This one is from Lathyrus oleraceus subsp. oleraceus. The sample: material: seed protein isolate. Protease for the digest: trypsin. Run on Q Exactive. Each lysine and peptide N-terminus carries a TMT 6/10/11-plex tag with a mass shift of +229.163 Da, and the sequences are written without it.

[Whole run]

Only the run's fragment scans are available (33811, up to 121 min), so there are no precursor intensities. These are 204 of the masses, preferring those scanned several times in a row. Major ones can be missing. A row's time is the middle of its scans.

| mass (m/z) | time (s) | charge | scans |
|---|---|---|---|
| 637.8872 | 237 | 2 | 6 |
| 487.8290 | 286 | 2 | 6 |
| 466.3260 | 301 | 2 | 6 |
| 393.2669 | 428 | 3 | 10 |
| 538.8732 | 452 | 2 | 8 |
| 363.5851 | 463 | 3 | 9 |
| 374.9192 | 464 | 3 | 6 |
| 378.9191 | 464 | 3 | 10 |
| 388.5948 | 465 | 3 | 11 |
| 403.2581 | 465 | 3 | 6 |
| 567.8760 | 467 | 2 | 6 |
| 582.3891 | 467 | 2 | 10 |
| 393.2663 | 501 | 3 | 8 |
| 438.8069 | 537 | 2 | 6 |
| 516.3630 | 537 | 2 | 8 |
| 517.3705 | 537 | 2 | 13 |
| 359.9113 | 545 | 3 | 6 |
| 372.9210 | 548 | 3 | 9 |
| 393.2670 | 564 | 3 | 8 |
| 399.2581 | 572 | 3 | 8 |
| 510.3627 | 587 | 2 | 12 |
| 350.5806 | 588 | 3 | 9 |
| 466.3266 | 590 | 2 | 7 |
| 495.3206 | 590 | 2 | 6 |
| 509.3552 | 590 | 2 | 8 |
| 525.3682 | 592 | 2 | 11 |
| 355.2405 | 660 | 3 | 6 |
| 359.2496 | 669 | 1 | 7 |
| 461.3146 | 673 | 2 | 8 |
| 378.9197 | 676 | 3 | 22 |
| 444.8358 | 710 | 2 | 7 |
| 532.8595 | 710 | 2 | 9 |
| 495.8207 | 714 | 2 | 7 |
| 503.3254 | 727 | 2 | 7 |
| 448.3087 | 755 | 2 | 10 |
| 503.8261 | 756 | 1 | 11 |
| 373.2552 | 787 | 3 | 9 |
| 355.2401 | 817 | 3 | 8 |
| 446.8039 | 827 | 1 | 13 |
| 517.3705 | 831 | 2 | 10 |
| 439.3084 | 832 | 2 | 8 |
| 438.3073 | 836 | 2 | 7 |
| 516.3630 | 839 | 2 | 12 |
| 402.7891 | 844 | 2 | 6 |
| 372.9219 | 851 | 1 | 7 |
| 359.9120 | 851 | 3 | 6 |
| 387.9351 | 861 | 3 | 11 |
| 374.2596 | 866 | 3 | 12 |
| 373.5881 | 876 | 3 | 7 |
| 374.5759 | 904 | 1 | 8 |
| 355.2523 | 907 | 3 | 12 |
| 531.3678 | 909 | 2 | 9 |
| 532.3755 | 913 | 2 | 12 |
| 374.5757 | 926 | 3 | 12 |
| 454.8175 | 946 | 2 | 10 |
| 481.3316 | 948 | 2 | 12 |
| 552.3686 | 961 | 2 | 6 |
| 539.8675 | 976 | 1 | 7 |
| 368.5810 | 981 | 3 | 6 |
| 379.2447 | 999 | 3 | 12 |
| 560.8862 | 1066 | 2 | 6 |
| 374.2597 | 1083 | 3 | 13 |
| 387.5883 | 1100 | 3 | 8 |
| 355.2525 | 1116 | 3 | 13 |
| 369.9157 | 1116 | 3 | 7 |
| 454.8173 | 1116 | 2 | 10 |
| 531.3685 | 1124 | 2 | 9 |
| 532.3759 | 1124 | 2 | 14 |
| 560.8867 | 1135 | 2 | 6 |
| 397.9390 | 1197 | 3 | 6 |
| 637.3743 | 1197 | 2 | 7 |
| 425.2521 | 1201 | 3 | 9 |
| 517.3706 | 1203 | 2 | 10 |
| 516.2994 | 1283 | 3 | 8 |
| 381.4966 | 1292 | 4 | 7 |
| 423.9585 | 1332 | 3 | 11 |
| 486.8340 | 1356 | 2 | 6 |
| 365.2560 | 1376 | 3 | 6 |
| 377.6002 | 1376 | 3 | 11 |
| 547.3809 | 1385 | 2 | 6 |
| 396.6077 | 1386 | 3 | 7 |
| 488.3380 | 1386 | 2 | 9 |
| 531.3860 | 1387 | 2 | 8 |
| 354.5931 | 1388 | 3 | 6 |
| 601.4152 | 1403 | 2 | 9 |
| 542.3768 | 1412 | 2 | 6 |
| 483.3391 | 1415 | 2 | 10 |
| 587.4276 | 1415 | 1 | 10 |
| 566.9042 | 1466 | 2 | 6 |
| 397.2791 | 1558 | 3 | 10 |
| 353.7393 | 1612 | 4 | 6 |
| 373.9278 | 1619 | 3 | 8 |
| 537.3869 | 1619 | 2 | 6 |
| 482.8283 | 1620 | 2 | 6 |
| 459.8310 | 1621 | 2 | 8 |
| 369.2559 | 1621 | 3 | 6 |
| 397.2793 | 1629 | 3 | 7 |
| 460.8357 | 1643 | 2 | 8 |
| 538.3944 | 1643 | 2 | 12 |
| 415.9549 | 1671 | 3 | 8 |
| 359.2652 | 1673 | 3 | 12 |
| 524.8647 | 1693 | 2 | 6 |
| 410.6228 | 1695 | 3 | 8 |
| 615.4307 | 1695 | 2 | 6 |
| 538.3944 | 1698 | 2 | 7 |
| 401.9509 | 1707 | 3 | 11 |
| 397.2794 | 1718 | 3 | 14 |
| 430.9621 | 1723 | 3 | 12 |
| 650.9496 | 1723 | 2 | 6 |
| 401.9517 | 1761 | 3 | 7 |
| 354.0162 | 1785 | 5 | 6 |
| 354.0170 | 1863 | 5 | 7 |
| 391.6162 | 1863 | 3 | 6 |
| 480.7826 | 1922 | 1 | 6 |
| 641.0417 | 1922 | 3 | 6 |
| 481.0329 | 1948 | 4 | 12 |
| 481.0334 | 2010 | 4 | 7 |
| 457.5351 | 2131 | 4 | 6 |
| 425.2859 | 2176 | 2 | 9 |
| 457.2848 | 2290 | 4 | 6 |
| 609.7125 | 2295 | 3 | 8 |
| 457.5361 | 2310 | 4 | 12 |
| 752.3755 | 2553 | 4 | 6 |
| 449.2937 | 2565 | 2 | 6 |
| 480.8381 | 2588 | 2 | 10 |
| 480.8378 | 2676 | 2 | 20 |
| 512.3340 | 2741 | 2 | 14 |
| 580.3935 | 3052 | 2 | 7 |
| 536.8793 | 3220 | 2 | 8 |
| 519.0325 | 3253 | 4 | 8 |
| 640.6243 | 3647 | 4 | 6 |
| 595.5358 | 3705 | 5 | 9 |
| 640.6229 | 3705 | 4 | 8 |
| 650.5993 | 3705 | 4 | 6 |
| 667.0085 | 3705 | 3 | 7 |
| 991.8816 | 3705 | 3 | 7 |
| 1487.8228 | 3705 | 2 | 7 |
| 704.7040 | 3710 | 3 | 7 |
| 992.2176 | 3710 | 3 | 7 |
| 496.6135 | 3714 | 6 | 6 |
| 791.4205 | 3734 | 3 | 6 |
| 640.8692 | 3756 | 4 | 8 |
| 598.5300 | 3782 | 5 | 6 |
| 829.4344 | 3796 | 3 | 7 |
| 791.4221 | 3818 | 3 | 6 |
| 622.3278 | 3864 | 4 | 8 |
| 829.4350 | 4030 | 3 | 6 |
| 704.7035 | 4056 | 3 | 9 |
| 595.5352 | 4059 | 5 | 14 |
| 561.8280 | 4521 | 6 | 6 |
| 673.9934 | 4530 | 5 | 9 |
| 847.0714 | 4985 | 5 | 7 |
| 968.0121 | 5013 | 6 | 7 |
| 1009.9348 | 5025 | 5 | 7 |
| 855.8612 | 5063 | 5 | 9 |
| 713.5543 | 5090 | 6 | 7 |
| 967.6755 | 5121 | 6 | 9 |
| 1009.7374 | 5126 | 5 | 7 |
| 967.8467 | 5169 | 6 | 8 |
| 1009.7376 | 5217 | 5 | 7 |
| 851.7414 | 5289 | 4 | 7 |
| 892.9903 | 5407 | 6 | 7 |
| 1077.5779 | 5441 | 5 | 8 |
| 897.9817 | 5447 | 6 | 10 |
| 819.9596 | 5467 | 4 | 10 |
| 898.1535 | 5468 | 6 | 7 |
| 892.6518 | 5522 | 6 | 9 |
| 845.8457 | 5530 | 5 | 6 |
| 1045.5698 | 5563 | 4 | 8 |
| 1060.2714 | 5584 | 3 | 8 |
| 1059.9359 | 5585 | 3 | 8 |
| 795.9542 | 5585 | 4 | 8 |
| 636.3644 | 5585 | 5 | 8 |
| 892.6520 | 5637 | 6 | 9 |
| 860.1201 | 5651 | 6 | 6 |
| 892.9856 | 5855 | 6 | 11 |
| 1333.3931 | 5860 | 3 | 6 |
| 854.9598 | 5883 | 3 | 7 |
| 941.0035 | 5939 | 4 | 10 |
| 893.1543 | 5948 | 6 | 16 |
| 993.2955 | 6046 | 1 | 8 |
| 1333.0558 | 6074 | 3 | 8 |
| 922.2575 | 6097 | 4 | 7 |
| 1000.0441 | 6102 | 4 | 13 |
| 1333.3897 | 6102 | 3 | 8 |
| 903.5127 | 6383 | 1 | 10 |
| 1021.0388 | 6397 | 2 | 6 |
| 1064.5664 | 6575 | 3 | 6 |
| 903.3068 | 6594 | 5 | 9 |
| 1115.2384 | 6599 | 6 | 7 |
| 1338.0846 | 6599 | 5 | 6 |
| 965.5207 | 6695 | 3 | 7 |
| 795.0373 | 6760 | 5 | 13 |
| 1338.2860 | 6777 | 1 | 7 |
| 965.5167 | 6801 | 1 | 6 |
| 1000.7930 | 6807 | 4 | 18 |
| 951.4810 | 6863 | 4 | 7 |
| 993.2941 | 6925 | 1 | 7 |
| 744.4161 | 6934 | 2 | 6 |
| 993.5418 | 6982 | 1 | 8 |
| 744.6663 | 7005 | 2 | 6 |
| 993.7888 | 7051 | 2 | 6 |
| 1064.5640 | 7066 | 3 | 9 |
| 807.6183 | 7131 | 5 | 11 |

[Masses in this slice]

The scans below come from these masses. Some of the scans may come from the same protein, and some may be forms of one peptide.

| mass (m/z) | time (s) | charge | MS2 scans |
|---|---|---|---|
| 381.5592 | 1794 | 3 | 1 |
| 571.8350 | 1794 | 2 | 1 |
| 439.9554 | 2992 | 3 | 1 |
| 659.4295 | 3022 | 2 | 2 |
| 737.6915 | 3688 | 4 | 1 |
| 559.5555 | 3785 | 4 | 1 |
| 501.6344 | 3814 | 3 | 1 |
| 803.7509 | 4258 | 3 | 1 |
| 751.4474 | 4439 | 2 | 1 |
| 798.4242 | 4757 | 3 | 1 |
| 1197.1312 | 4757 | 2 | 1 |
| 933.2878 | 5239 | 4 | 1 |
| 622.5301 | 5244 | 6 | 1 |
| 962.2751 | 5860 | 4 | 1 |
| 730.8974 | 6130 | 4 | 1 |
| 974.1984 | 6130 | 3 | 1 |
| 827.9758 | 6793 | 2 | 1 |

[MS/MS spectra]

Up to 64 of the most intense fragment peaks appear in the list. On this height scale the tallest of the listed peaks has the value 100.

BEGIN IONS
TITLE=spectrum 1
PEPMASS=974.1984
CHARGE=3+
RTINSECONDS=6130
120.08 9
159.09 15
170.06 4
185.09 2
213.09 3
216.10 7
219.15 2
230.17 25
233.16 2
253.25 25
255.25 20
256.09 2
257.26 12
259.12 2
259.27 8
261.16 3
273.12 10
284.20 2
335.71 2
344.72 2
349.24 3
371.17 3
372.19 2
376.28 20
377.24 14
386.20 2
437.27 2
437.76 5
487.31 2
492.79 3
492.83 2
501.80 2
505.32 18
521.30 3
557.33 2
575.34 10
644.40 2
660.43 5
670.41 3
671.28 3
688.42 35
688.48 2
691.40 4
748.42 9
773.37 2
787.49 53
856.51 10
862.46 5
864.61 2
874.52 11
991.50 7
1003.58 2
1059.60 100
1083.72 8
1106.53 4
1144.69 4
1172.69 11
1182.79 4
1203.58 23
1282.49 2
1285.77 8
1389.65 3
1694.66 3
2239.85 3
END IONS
Suggested sequence: FPTLVSQGLLFVWPDENGWEK
P(correct): 99%
Protein: Rieske domain-containing protein (KIW84_074573, A0A9D4VT61)
Interpreted peaks: 1059.60: b8, 787.49: b5, 688.42: b4, 230.17: intact tag, 1203.58: y8, 376.28: y1, 505.32: y2, 159.09: Imm-W, 377.24: b1, 1172.69: b9, 874.52: b6, 575.34: b3, 856.51: b6-H2O, 273.12: SQG internal, 748.42: y4, 120.08: Imm-F, 1285.77: b10, 991.50: y6, 216.10: SQ internal, 660.43: a4, 862.46: y5, 1144.69: a9, 1106.53: y7, 691.40: y3, 213.09: PD internal, 1389.65: y9, 349.24: a1, 261.16: LF internal, 670.41: b4-H2O, 487.31: y2-H2O, 372.19: VSQG internal, 185.09: PD-CO internal, 557.33: b3-H2O, 284.20: GLL internal, 233.16: LF-CO internal, 386.20: SQGL internal

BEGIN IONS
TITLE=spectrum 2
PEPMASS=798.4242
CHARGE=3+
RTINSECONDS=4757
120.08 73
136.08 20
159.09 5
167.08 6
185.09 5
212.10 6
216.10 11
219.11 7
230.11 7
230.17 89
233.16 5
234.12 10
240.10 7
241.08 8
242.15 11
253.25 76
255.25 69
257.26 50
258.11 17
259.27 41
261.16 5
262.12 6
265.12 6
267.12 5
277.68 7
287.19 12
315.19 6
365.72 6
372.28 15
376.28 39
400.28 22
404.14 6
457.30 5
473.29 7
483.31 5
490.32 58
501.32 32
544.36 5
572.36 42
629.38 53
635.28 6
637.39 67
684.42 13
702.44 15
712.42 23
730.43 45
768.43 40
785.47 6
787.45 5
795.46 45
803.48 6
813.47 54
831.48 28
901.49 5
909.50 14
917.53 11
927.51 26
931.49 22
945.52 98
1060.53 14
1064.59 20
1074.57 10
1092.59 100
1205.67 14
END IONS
Suggested sequence: GITAGTTNFLQEYMFNK
P(correct): 99%
Protein: Mitochondrial glycoprotein (KIW84_034391, A0A9D4XZC5)
Interpreted peaks: 1092.59: b9, 945.52: b8, 230.17: intact tag, 120.08: Imm-F, 637.39: y3, 490.32: y2, 813.47: b7-H2O, 629.38: b5, 730.43: b6, 572.36: b4, 768.43: y4, 376.28: y1, 501.32: b3, 831.48: b7, 927.51: b8-H2O, 712.42: b6-H2O, 400.28: b2, 931.49: y5, 1064.59: a9, 136.08: Imm-Y, 258.11: QE internal, 372.28: a2, 702.44: a6, 1205.67: b10, 1060.53: y6, 287.19: b1, 917.53: a8, 216.10: TN internal, 242.15: LQ internal, 234.12: NF-CO internal, 230.11: TAG internal, 240.10: QE-H2O internal, 473.29: y2-NH3, 212.10: TAG-H2O internal, 803.48: a7, 262.12: NF internal, 483.31: b3-H2O, 233.16: FL-CO internal, 261.16: FL internal, 544.36: a4

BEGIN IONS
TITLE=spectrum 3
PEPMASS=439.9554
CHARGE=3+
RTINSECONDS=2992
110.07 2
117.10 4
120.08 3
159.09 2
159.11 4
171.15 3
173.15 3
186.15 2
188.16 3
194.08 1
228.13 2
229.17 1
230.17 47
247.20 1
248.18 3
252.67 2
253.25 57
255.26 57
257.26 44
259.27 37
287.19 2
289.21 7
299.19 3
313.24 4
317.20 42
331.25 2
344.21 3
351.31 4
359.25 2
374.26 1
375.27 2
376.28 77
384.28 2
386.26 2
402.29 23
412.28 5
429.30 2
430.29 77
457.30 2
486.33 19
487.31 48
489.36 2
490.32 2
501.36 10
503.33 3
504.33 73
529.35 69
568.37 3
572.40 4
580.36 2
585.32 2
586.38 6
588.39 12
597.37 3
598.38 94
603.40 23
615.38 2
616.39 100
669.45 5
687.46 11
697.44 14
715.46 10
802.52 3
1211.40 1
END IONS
Suggested sequence: SIVSVVQK
P(correct): 99%
Protein: Co-chaperone protein p23 (KIW84_030986, A0A9D4XR91)
Interpreted peaks: 616.39: b4, 598.38: b4-H2O, 376.28: y1, 430.29: b2, 504.33: y2, 529.35: b3, 487.31: y2-NH3, 230.17: intact tag, 317.20: b1, 402.29: a2, 603.40: y3, 486.33: y2-H2O, 697.44: b5-H2O, 588.39: a4, 687.46: a5, 715.46: b5, 501.36: a3, 289.21: a1, 586.38: y3-NH3, 412.28: b2-H2O, 228.13: VQ internal, 359.25: y1-NH3, 252.67: y2 2+

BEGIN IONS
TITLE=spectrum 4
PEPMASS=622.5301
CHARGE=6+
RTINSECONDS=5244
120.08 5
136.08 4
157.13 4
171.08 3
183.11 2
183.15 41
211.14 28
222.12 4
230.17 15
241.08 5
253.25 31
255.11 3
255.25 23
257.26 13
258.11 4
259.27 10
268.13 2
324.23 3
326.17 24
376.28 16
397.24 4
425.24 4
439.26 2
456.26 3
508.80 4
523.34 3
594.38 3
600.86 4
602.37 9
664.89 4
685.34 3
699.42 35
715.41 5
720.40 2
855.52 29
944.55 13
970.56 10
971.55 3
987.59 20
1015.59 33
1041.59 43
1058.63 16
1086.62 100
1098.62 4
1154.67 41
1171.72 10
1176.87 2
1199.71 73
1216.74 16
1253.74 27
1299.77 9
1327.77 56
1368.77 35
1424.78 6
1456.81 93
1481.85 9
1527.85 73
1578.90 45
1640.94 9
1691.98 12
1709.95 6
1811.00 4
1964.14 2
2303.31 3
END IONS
Suggested sequence: FRVPTNAALQEALSTPILPLDVLADRPPEK
P(correct): 99%
Protein: Translocon-associated protein subunit beta (KIW84_033159, A0A9D4XV76)
Interpreted peaks: 1086.62: b8, 1456.81: b11, 1527.85: b12, 1199.71: b9, 1327.77: b10, 1578.90: y12, 1041.59: y7, 1154.67: y8, 183.15: PI-CO internal, 699.42: y4, 1368.77: y10, 1015.59: b7, 855.52: y5, 211.14: PI internal, 1253.74: y9, 326.17: PLD internal, 987.59: a7, 1058.63: a8, 376.28: y1, 230.17: intact tag, 944.55: b6, 1691.98: y13, 1171.72: a9, 1299.77: a10, 1640.94: b13, 602.37: y3, 1481.85: y11, 1709.95: b14-H2O, 120.08: Imm-F, 1811.00: b15-H2O, 425.24: PLDV internal, 258.11: QE internal, 324.23: PIL internal, 456.26: LADR internal, 439.26: LPLD internal, 720.40: b11-NH3 2+

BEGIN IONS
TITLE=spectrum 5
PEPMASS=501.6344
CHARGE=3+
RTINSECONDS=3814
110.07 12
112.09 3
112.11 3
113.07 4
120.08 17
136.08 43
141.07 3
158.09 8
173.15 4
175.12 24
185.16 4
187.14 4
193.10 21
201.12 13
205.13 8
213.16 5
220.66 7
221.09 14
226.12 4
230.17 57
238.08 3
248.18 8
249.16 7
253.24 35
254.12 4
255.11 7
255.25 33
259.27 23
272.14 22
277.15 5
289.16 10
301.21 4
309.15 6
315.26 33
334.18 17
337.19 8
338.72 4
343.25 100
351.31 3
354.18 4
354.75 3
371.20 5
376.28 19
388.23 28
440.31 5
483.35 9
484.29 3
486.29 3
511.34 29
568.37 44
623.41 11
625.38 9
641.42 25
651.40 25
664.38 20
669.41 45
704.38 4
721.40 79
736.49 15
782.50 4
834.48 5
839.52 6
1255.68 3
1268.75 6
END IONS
Suggested sequence: LPAGTIGYLVNR
P(correct): 75%
Other possibilities: other - 25%
Interpreted peaks: 343.25: b1, 721.40: y6, 230.17: intact tag, 669.41: b5, 568.37: b4, 136.08: Imm-Y, 315.26: a1, 511.34: b3, 388.23: y3, 651.40: b5-H2O, 641.42: a5, 175.12: y1, 272.14: y2-NH3, 193.10: GY-CO internal, 664.38: y5, 334.18: IGY internal, 221.09: GY internal, 289.16: y2, 483.35: a3, 158.09: y1-NH3, 249.16: YL-CO internal, 839.52: b7, 371.20: y3-NH3, 440.31: b2, 213.16: LV internal, 834.48: y7, 277.15: YL internal, 185.16: LV-CO internal, 704.38: y6-NH3, 782.50: b6, 226.12: PAG internal, 484.29: y4-NH3, 112.09: Imm-R-NH3

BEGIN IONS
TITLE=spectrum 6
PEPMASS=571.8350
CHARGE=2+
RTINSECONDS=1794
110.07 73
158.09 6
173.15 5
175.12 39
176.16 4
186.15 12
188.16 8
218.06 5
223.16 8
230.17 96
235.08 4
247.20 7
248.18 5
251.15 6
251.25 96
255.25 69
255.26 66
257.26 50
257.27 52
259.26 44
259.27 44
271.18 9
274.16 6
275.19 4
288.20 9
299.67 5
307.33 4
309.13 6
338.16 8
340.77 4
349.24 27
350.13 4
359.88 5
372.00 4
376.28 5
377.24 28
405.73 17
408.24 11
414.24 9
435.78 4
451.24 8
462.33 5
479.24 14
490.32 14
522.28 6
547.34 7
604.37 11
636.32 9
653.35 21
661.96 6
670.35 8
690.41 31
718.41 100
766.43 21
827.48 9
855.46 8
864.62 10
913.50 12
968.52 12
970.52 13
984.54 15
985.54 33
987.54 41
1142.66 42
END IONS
Suggested sequence: FIGGNHIR
P(correct): 99%
Protein: Uncharacterized protein (KIW84_064889, A0A9D4WDY2)
Interpreted peaks: 718.41: b5, 230.17: intact tag, 110.07: Imm-H, 1142.66: p, 175.12: y1, 690.41: a5, 377.24: b1, 349.24: a1, 766.43: y7, 653.35: y6, 490.32: b2, 408.24: y3-NH3, 604.37: b4, 636.32: y6-NH3, 271.18: y2-NH3, 288.20: y2, 827.48: a6, 855.46: b6, 547.34: b3, 309.13: GNH internal, 158.09: y1-NH3, 522.28: y4-NH3, 462.33: a2

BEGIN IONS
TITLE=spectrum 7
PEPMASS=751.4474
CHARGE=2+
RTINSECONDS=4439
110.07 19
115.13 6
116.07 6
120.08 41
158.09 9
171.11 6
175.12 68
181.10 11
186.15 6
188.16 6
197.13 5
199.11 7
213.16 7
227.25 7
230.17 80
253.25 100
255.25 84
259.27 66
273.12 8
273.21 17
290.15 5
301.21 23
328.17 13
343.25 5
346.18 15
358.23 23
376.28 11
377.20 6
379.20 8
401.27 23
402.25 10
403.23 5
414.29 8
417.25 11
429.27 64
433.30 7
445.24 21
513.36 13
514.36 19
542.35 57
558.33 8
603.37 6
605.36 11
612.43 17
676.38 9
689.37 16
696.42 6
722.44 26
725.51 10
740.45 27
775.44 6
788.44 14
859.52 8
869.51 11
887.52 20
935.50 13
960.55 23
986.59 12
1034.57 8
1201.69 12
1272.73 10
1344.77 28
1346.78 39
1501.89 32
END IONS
Suggested sequence: AGALPTFVLLDR
P(correct): 99%
Protein: Vacuolar-sorting receptor 1 (KIW84_065788, A0A9D4WDZ6)
Interpreted peaks: 230.17: intact tag, 175.12: y1, 429.27: b3, 542.35: b4, 120.08: Imm-F, 1501.89: p, 740.45: b6, 722.44: b6-H2O, 960.55: y8, 358.23: b2, 301.21: b1, 401.27: a3, 445.24: PTFV internal, 887.52: b7, 514.36: a4, 273.21: a1, 346.18: PTF internal, 328.17: PTF-H2O internal, 986.59: b8, 1201.69: y11, 869.51: b7-H2O, 158.09: y1-NH3, 558.33: PTFVL internal, 273.12: y2-NH3, 859.52: a7, 290.15: y2, 403.23: y3

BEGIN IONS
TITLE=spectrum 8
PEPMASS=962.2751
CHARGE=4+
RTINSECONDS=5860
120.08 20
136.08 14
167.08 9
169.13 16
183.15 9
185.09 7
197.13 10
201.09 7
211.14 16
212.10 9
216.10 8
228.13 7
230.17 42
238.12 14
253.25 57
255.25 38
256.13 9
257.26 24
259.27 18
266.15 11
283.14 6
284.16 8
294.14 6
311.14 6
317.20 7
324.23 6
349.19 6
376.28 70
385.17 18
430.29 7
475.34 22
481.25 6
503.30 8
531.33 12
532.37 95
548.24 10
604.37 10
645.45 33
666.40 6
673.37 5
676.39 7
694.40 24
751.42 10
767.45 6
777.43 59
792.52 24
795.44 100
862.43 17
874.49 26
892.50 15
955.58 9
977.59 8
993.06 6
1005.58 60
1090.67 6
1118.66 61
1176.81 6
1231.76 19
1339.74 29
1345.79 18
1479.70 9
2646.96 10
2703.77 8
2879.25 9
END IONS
Suggested sequence: SLTYTPLLINPVSTASAFSQGEPSAEYFIGVK
P(correct): 99%
Protein: GLC7-interacting protein 2 (KIW84_061701, A0A9D5A4J5)
Interpreted peaks: 795.44: b5, 532.37: y3, 376.28: y1, 1118.66: b8, 1005.58: b7, 777.43: b5-H2O, 230.17: intact tag, 645.45: y4, 1339.74: y10, 874.49: b6-H2O, 694.40: b4, 792.52: y5, 475.34: y2, 120.08: Imm-F, 1231.76: b9, 385.17: EPSA internal, 1345.79: b10, 211.14: PL internal, 169.13: PV-CO internal, 892.50: b6, 136.08: Imm-Y, 238.12: PSA-H2O internal, 531.33: b3, 266.15: PVS-H2O internal, 548.24: PSAEY internal, 197.13: PV internal, 256.13: PSA internal, 183.15: PL-CO internal, 955.58: y6, 167.08: PS-H2O internal, 212.10: NP internal, 216.10: SQ internal, 284.16: PVS internal, 977.59: a7, 317.20: b1, 430.29: b2, 185.09: PS internal, 201.09: AE internal, 228.13: IN internal, 676.39: b4-H2O, 283.14: YF-CO internal, 666.40: a4, 1090.67: a8, 767.45: a5, 311.14: YF internal, 324.23: PLL internal

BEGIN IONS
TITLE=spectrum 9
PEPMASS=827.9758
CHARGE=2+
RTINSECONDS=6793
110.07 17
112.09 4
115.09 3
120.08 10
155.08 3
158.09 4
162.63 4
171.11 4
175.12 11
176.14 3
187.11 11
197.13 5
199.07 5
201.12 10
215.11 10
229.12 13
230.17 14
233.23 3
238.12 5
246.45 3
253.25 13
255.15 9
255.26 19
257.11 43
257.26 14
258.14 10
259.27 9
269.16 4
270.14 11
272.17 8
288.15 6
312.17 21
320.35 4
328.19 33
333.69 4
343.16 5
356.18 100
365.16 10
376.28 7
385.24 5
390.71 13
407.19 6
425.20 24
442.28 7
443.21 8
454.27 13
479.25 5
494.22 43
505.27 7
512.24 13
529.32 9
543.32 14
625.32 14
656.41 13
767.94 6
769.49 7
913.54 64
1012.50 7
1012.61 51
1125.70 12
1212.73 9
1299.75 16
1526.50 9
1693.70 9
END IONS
Suggested sequence: no peptide assigned

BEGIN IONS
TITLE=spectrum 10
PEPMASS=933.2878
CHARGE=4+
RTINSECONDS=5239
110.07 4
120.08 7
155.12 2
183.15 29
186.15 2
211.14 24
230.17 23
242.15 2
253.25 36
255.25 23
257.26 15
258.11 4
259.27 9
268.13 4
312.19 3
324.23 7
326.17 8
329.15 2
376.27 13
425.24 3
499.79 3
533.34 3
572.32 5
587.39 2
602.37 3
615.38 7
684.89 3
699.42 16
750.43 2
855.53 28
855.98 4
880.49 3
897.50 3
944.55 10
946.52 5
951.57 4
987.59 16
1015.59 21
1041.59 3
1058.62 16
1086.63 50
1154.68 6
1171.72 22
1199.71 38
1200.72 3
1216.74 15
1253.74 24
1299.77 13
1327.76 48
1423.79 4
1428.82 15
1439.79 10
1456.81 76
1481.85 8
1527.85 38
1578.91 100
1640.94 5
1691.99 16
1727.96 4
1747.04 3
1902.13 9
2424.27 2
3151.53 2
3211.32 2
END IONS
Same neutral mass as scan 4, at another charge and at about the same time. Shared peaks include scan 4's y4, y5, y7, y8, y9, y11, y12 and y13.
Suggested sequence: FRVPTNAALQEALSTPILPLDVLADRPPEK
P(correct): 99%
Protein: Translocon-associated protein subunit beta (KIW84_033159, A0A9D4XV76)
Interpreted peaks: 1578.91: y12, 1456.81: b11, 1086.63: b8, 1327.76: b10, 1199.71: b9, 1527.85: b12, 183.15: PI-CO internal, 855.53: y5, 1253.74: y9, 211.14: PI internal, 230.17: intact tag, 1171.72: a9, 1015.59: b7, 699.42: y4, 1691.99: y13, 987.59: a7, 1428.82: a11, 1299.77: a10, 376.27: y1, 944.55: b6, 1439.79: b11-NH3, 1902.13: y15, 326.17: PLD internal, 1481.85: y11, 120.08: Imm-F, 324.23: PIL internal, 615.38: b3-NH3, 1154.68: y8, 1640.94: b13, 855.98: b14-NH3 2+, 1727.96: b14, 951.57: y15 2+, 258.11: QE internal, 312.19: TPI internal, 533.34: b2, 602.37: y3, 425.24: PLDV internal, 1041.59: y7, 499.79: b7-NH3 2+, 684.89: y10 2+, 242.15: LQ internal, 329.15: QEA internal

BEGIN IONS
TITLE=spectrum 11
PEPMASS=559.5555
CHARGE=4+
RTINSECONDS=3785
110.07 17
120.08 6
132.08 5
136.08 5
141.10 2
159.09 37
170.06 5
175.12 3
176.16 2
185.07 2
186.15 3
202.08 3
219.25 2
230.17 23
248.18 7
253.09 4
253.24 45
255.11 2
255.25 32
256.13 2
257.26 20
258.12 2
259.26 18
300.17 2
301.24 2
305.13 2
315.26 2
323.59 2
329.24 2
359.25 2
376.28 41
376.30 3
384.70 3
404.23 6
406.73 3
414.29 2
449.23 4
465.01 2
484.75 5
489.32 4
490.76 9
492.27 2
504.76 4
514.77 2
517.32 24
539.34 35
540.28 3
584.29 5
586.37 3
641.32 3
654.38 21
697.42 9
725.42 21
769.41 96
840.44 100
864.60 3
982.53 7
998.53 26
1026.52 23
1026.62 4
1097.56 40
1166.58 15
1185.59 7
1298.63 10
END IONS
Suggested sequence: SSLHDAWASNVIWYK
P(correct): 99%
Protein: NAD(P)-binding domain-containing protein (KIW84_051155, A0A9D5ADC7)
Interpreted peaks: 840.44: b6, 769.41: b5, 376.28: y1, 1097.56: b8, 159.09: Imm-W, 539.34: y2, 998.53: a7, 517.32: b3, 1026.52: b7, 230.17: intact tag, 654.38: b4, 725.42: y3, 110.07: Imm-H, 1166.58: b9-H2O, 1298.63: b10, 404.23: b2, 136.08: Imm-Y, 489.32: a3, 253.09: HD internal, 504.76: b7-H2O 2+, 540.28: b8-H2O 2+, 202.08: SN internal, 359.25: y1-NH3, 300.17: IW internal, 258.12: AW internal

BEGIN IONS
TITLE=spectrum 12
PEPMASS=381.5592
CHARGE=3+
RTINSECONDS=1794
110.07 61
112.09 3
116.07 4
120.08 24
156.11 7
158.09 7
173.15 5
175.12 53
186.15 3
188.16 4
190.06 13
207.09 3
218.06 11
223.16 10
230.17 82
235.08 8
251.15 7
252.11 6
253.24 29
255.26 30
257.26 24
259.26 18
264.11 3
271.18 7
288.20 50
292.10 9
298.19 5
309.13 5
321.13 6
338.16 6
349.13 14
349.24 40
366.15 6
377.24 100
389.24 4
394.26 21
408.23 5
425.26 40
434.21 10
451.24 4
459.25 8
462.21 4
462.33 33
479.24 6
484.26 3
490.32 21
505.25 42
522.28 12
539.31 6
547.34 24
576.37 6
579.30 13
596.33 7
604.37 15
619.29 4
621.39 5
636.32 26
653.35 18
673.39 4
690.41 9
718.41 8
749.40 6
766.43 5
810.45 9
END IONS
Same neutral mass as scan 6, at another charge and at about the same time. Recurring here: that scan's b2, b3, b4, b5, y1, y2, y6 and y7.
Suggested sequence: FIGGNHIR
P(correct): 99%
Protein: Uncharacterized protein (KIW84_064889, A0A9D4WDY2)
Interpreted peaks: 377.24: b1, 230.17: intact tag, 110.07: Imm-H, 175.12: y1, 288.20: y2, 425.26: y3, 349.24: a1, 462.33: a2, 636.32: y6-NH3, 547.34: b3, 120.08: Imm-F, 490.32: b2, 653.35: y6, 604.37: b4, 579.30: y5-NH3, 522.28: y4-NH3, 223.16: HI-CO internal, 690.41: a5, 718.41: b5, 596.33: y5, 271.18: y2-NH3, 251.15: HI internal, 158.09: y1-NH3, 539.31: y4, 252.11: NH internal, 749.40: y7-NH3, 366.15: GGNH internal, 576.37: a4, 408.23: y3-NH3, 766.43: y7, 309.13: GNH internal, 112.09: Imm-R-NH3

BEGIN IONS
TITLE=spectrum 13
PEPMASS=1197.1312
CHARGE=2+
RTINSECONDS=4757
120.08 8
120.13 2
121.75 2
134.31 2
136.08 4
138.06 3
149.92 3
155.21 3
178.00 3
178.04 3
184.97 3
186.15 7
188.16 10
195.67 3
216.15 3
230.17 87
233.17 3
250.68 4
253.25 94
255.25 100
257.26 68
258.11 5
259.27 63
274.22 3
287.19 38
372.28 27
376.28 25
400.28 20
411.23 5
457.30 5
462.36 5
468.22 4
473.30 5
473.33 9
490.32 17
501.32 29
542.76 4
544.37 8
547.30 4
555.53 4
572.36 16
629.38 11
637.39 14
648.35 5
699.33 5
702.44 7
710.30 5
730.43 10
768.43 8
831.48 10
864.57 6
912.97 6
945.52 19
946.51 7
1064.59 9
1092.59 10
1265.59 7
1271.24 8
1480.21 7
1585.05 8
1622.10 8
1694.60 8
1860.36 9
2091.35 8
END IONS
The same neutral mass as scan 2, in a different charge state and at about the same time. Shared peaks include that scan's b6, b7, b8, b9, y1, y2, y3 and y4.
Suggested sequence: GITAGTTNFLQEYMFNK
P(correct): 99%
Protein: Mitochondrial glycoprotein (KIW84_034391, A0A9D4XZC5)
Interpreted peaks: 230.17: intact tag, 287.19: b1, 501.32: b3, 372.28: a2, 376.28: y1, 400.28: b2, 945.52: b8, 490.32: y2, 572.36: b4, 637.39: y3, 629.38: b5, 831.48: b7, 730.43: b6, 1092.59: b9, 473.33: a3, 1064.59: a9, 544.37: a4, 768.43: y4, 120.08: Imm-F, 702.44: a6, 473.30: y2-NH3, 136.08: Imm-Y

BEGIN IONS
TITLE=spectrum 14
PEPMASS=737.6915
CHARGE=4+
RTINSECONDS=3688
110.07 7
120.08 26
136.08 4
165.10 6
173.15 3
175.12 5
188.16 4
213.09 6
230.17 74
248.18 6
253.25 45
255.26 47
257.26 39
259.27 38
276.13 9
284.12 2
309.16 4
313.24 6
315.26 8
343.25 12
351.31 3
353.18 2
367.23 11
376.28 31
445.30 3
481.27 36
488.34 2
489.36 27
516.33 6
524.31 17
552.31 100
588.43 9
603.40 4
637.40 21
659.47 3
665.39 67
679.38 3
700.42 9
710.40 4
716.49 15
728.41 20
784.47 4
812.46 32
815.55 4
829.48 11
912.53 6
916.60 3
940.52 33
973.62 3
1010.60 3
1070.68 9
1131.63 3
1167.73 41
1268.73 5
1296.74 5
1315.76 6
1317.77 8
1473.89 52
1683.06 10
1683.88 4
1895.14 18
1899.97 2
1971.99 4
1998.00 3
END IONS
Suggested sequence: HNAIFQIPDASKPPGTVGAVLK
P(correct): 99%
Protein: GrpE protein homolog (KIW84_054875, A0A9D5AJ24)
Interpreted peaks: 552.31: b3, 230.17: intact tag, 665.39: b4, 1167.73: y10, 481.27: b2, 940.52: b6, 812.46: b5, 376.28: y1, 489.36: y2, 120.08: Imm-F, 637.40: a4, 728.41: PDASK internal, 1895.14: y15, 524.31: a3, 716.49: y5, 367.23: b1, 1683.06: y13, 276.13: FQ internal, 588.43: y3, 1070.68: y9, 110.07: Imm-H, 516.33: ASK internal, 912.53: a6, 213.09: PD internal, 815.55: y6, 784.47: a5, 659.47: y4, 973.62: y8, 916.60: y7, 445.30: SK internal, 284.12: PDA internal, 353.18: PPGT internal

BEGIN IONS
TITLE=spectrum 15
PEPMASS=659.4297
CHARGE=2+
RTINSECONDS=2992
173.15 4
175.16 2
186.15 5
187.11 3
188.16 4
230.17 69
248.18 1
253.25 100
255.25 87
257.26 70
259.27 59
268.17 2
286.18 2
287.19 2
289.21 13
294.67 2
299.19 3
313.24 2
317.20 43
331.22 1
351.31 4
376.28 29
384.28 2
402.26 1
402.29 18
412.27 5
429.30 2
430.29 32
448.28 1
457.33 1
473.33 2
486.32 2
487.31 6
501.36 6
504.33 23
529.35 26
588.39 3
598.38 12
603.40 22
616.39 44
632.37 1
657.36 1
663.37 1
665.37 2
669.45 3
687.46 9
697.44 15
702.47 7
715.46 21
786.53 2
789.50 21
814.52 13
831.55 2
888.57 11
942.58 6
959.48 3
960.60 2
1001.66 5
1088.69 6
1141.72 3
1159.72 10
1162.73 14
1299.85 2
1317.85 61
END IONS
The same neutral mass as scan 3, in a different charge state and at about the same time. Recurring here: scan 3's b1, b2, b3, b4, b5, y1, y2 and y3.
Suggested sequence: SIVSVVQK
P(correct): 99%
Protein: Co-chaperone protein p23 (KIW84_030986, A0A9D4XR91)
Interpreted peaks: 230.17: intact tag, 1317.85: p, 616.39: b4, 317.20: b1, 430.29: b2, 376.28: y1, 529.35: b3, 504.33: y2, 603.40: y3, 789.50: y5, 715.46: b5, 402.29: a2, 697.44: b5-H2O, 289.21: a1, 814.52: b6, 598.38: b4-H2O, 888.57: y6, 687.46: a5, 702.47: y4, 501.36: a3, 942.58: b7, 487.31: y2-NH3, 1001.66: y7, 412.27: b2-H2O, 187.11: VS internal, 588.39: a4, 268.17: VSV-H2O internal, 486.32: y2-H2O, 786.53: a6, 286.18: VSV internal

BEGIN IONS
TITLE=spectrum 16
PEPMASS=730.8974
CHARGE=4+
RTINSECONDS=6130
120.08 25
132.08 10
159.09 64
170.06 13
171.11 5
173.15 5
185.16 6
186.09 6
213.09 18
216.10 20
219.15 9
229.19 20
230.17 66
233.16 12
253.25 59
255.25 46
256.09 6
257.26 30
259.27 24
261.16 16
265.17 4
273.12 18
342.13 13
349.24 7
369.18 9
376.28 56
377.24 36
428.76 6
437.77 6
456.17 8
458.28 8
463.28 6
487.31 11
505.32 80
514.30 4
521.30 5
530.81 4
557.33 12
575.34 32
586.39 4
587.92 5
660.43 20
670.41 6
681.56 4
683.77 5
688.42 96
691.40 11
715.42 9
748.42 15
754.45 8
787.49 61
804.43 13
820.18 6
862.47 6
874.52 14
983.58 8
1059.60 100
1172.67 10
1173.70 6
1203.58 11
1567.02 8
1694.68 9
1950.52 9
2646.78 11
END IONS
The same neutral mass as scan 1, in a different charge state and at about the same time. The peaks in common include that scan's b6, b8, y1, y2, y3, y4, y5 and y8.
Suggested sequence: FPTLVSQGLLFVWPDENGWEK
P(correct): 99%
Protein: Rieske domain-containing protein (KIW84_074573, A0A9D4VT61)
Interpreted peaks: 1059.60: b8, 688.42: b4, 505.32: y2, 230.17: intact tag, 159.09: Imm-W, 787.49: b5, 376.28: y1, 377.24: b1, 575.34: b3, 120.08: Imm-F, 660.43: a4, 216.10: SQ internal, 213.09: PD internal, 273.12: SQG internal, 261.16: LF internal, 748.42: y4, 874.52: b6, 342.13: PDE internal, 233.16: LF-CO internal, 557.33: b3-H2O, 487.31: y2-H2O, 1203.58: y8, 691.40: y3, 456.17: PDEN internal, 349.24: a1, 186.09: QG internal, 670.41: b4-H2O, 862.47: y5, 171.11: GL internal

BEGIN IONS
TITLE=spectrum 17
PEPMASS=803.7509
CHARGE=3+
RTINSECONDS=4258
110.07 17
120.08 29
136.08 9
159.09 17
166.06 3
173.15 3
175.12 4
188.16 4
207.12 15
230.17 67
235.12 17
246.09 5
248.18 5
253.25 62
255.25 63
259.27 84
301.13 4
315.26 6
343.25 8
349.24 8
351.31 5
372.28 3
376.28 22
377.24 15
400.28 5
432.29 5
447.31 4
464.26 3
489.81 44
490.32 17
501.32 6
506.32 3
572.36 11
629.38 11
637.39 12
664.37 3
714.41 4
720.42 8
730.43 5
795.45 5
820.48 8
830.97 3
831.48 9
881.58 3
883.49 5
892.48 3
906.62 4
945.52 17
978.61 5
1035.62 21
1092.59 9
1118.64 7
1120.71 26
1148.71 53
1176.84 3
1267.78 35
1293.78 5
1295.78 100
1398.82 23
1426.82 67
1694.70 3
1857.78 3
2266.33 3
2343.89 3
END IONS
Compared with scan 2, this peptide measures about 15.98 Da heavier. Shared peaks include that scan's b5, b6, b7, b8, b9, y1, y2 and y3.
Suggested sequence: GITAGTTNFLQEYM(ox)FNK
P(correct): 90%
Protein: Mitochondrial glycoprotein (KIW84_034391, A0A9D4XZC5)
Interpreted peaks: 230.17: intact tag, 120.08: Imm-F, 376.28: y1, 945.52: b8, 490.32: y2, 637.39: y3, 572.36: b4, 629.38: b5, 1092.59: b9, 831.48: b7, 136.08: Imm-Y, 720.42: y4-CH4SO, 501.32: b3, 730.43: b6, 400.28: b2, 883.49: y5-CH4SO, 372.28: a2

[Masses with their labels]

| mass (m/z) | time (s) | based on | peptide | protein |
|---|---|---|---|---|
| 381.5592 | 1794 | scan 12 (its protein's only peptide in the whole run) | FIGGNHIR | Uncharacterized protein (A0A9D4WDY2) (rests on one peptide) |
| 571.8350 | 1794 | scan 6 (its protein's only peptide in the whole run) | FIGGNHIR | Uncharacterized protein (A0A9D4WDY2) (rests on one peptide) |
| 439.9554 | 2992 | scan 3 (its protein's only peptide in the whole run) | SIVSVVQK | Co-chaperone protein p23 (A0A9D4XR91) (rests on one peptide) |
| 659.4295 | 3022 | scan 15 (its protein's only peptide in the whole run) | SIVSVVQK | Co-chaperone protein p23 (A0A9D4XR91) (rests on one peptide) |
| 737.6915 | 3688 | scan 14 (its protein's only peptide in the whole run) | HNAIFQIPDASKPPGTVGAVLK | GrpE protein homolog (A0A9D5AJ24) (rests on one peptide) |
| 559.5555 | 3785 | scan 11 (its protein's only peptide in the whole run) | SSLHDAWASNVIWYK | NAD(P)-binding domain-containing protein (A0A9D5ADC7) (rests on one peptide) |
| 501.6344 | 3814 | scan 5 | LPAGTIGYLVNR (uncertain) | - |
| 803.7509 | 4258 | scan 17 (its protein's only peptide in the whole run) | GITAGTTNFLQEYM(ox)FNK | Mitochondrial glycoprotein (A0A9D4XZC5) (rests on one peptide) |
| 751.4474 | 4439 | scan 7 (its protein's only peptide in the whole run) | AGALPTFVLLDR | Vacuolar-sorting receptor 1 (A0A9D4WDZ6) (rests on one peptide) |
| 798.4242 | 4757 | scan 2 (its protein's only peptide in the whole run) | GITAGTTNFLQEYMFNK | Mitochondrial glycoprotein (A0A9D4XZC5) (rests on one peptide) |
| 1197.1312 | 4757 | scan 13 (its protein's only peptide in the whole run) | GITAGTTNFLQEYMFNK | Mitochondrial glycoprotein (A0A9D4XZC5) (rests on one peptide) |
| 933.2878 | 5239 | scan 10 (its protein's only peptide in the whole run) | FRVPTNAALQEALSTPILPLDVLADRPPEK | Translocon-associated protein subunit beta (A0A9D4XV76) (rests on one peptide) |
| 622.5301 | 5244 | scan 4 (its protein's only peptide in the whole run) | FRVPTNAALQEALSTPILPLDVLADRPPEK | Translocon-associated protein subunit beta (A0A9D4XV76) (rests on one peptide) |
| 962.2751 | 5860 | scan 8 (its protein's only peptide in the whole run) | SLTYTPLLINPVSTASAFSQGEPSAEYFIGVK | GLC7-interacting protein 2 (A0A9D5A4J5) (rests on one peptide) |
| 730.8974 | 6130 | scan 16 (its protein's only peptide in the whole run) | FPTLVSQGLLFVWPDENGWEK | Rieske domain-containing protein (A0A9D4VT61) (rests on one peptide) |
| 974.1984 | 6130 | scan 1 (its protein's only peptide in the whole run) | FPTLVSQGLLFVWPDENGWEK | Rieske domain-containing protein (A0A9D4VT61) (rests on one peptide) |
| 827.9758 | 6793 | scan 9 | unassigned | - |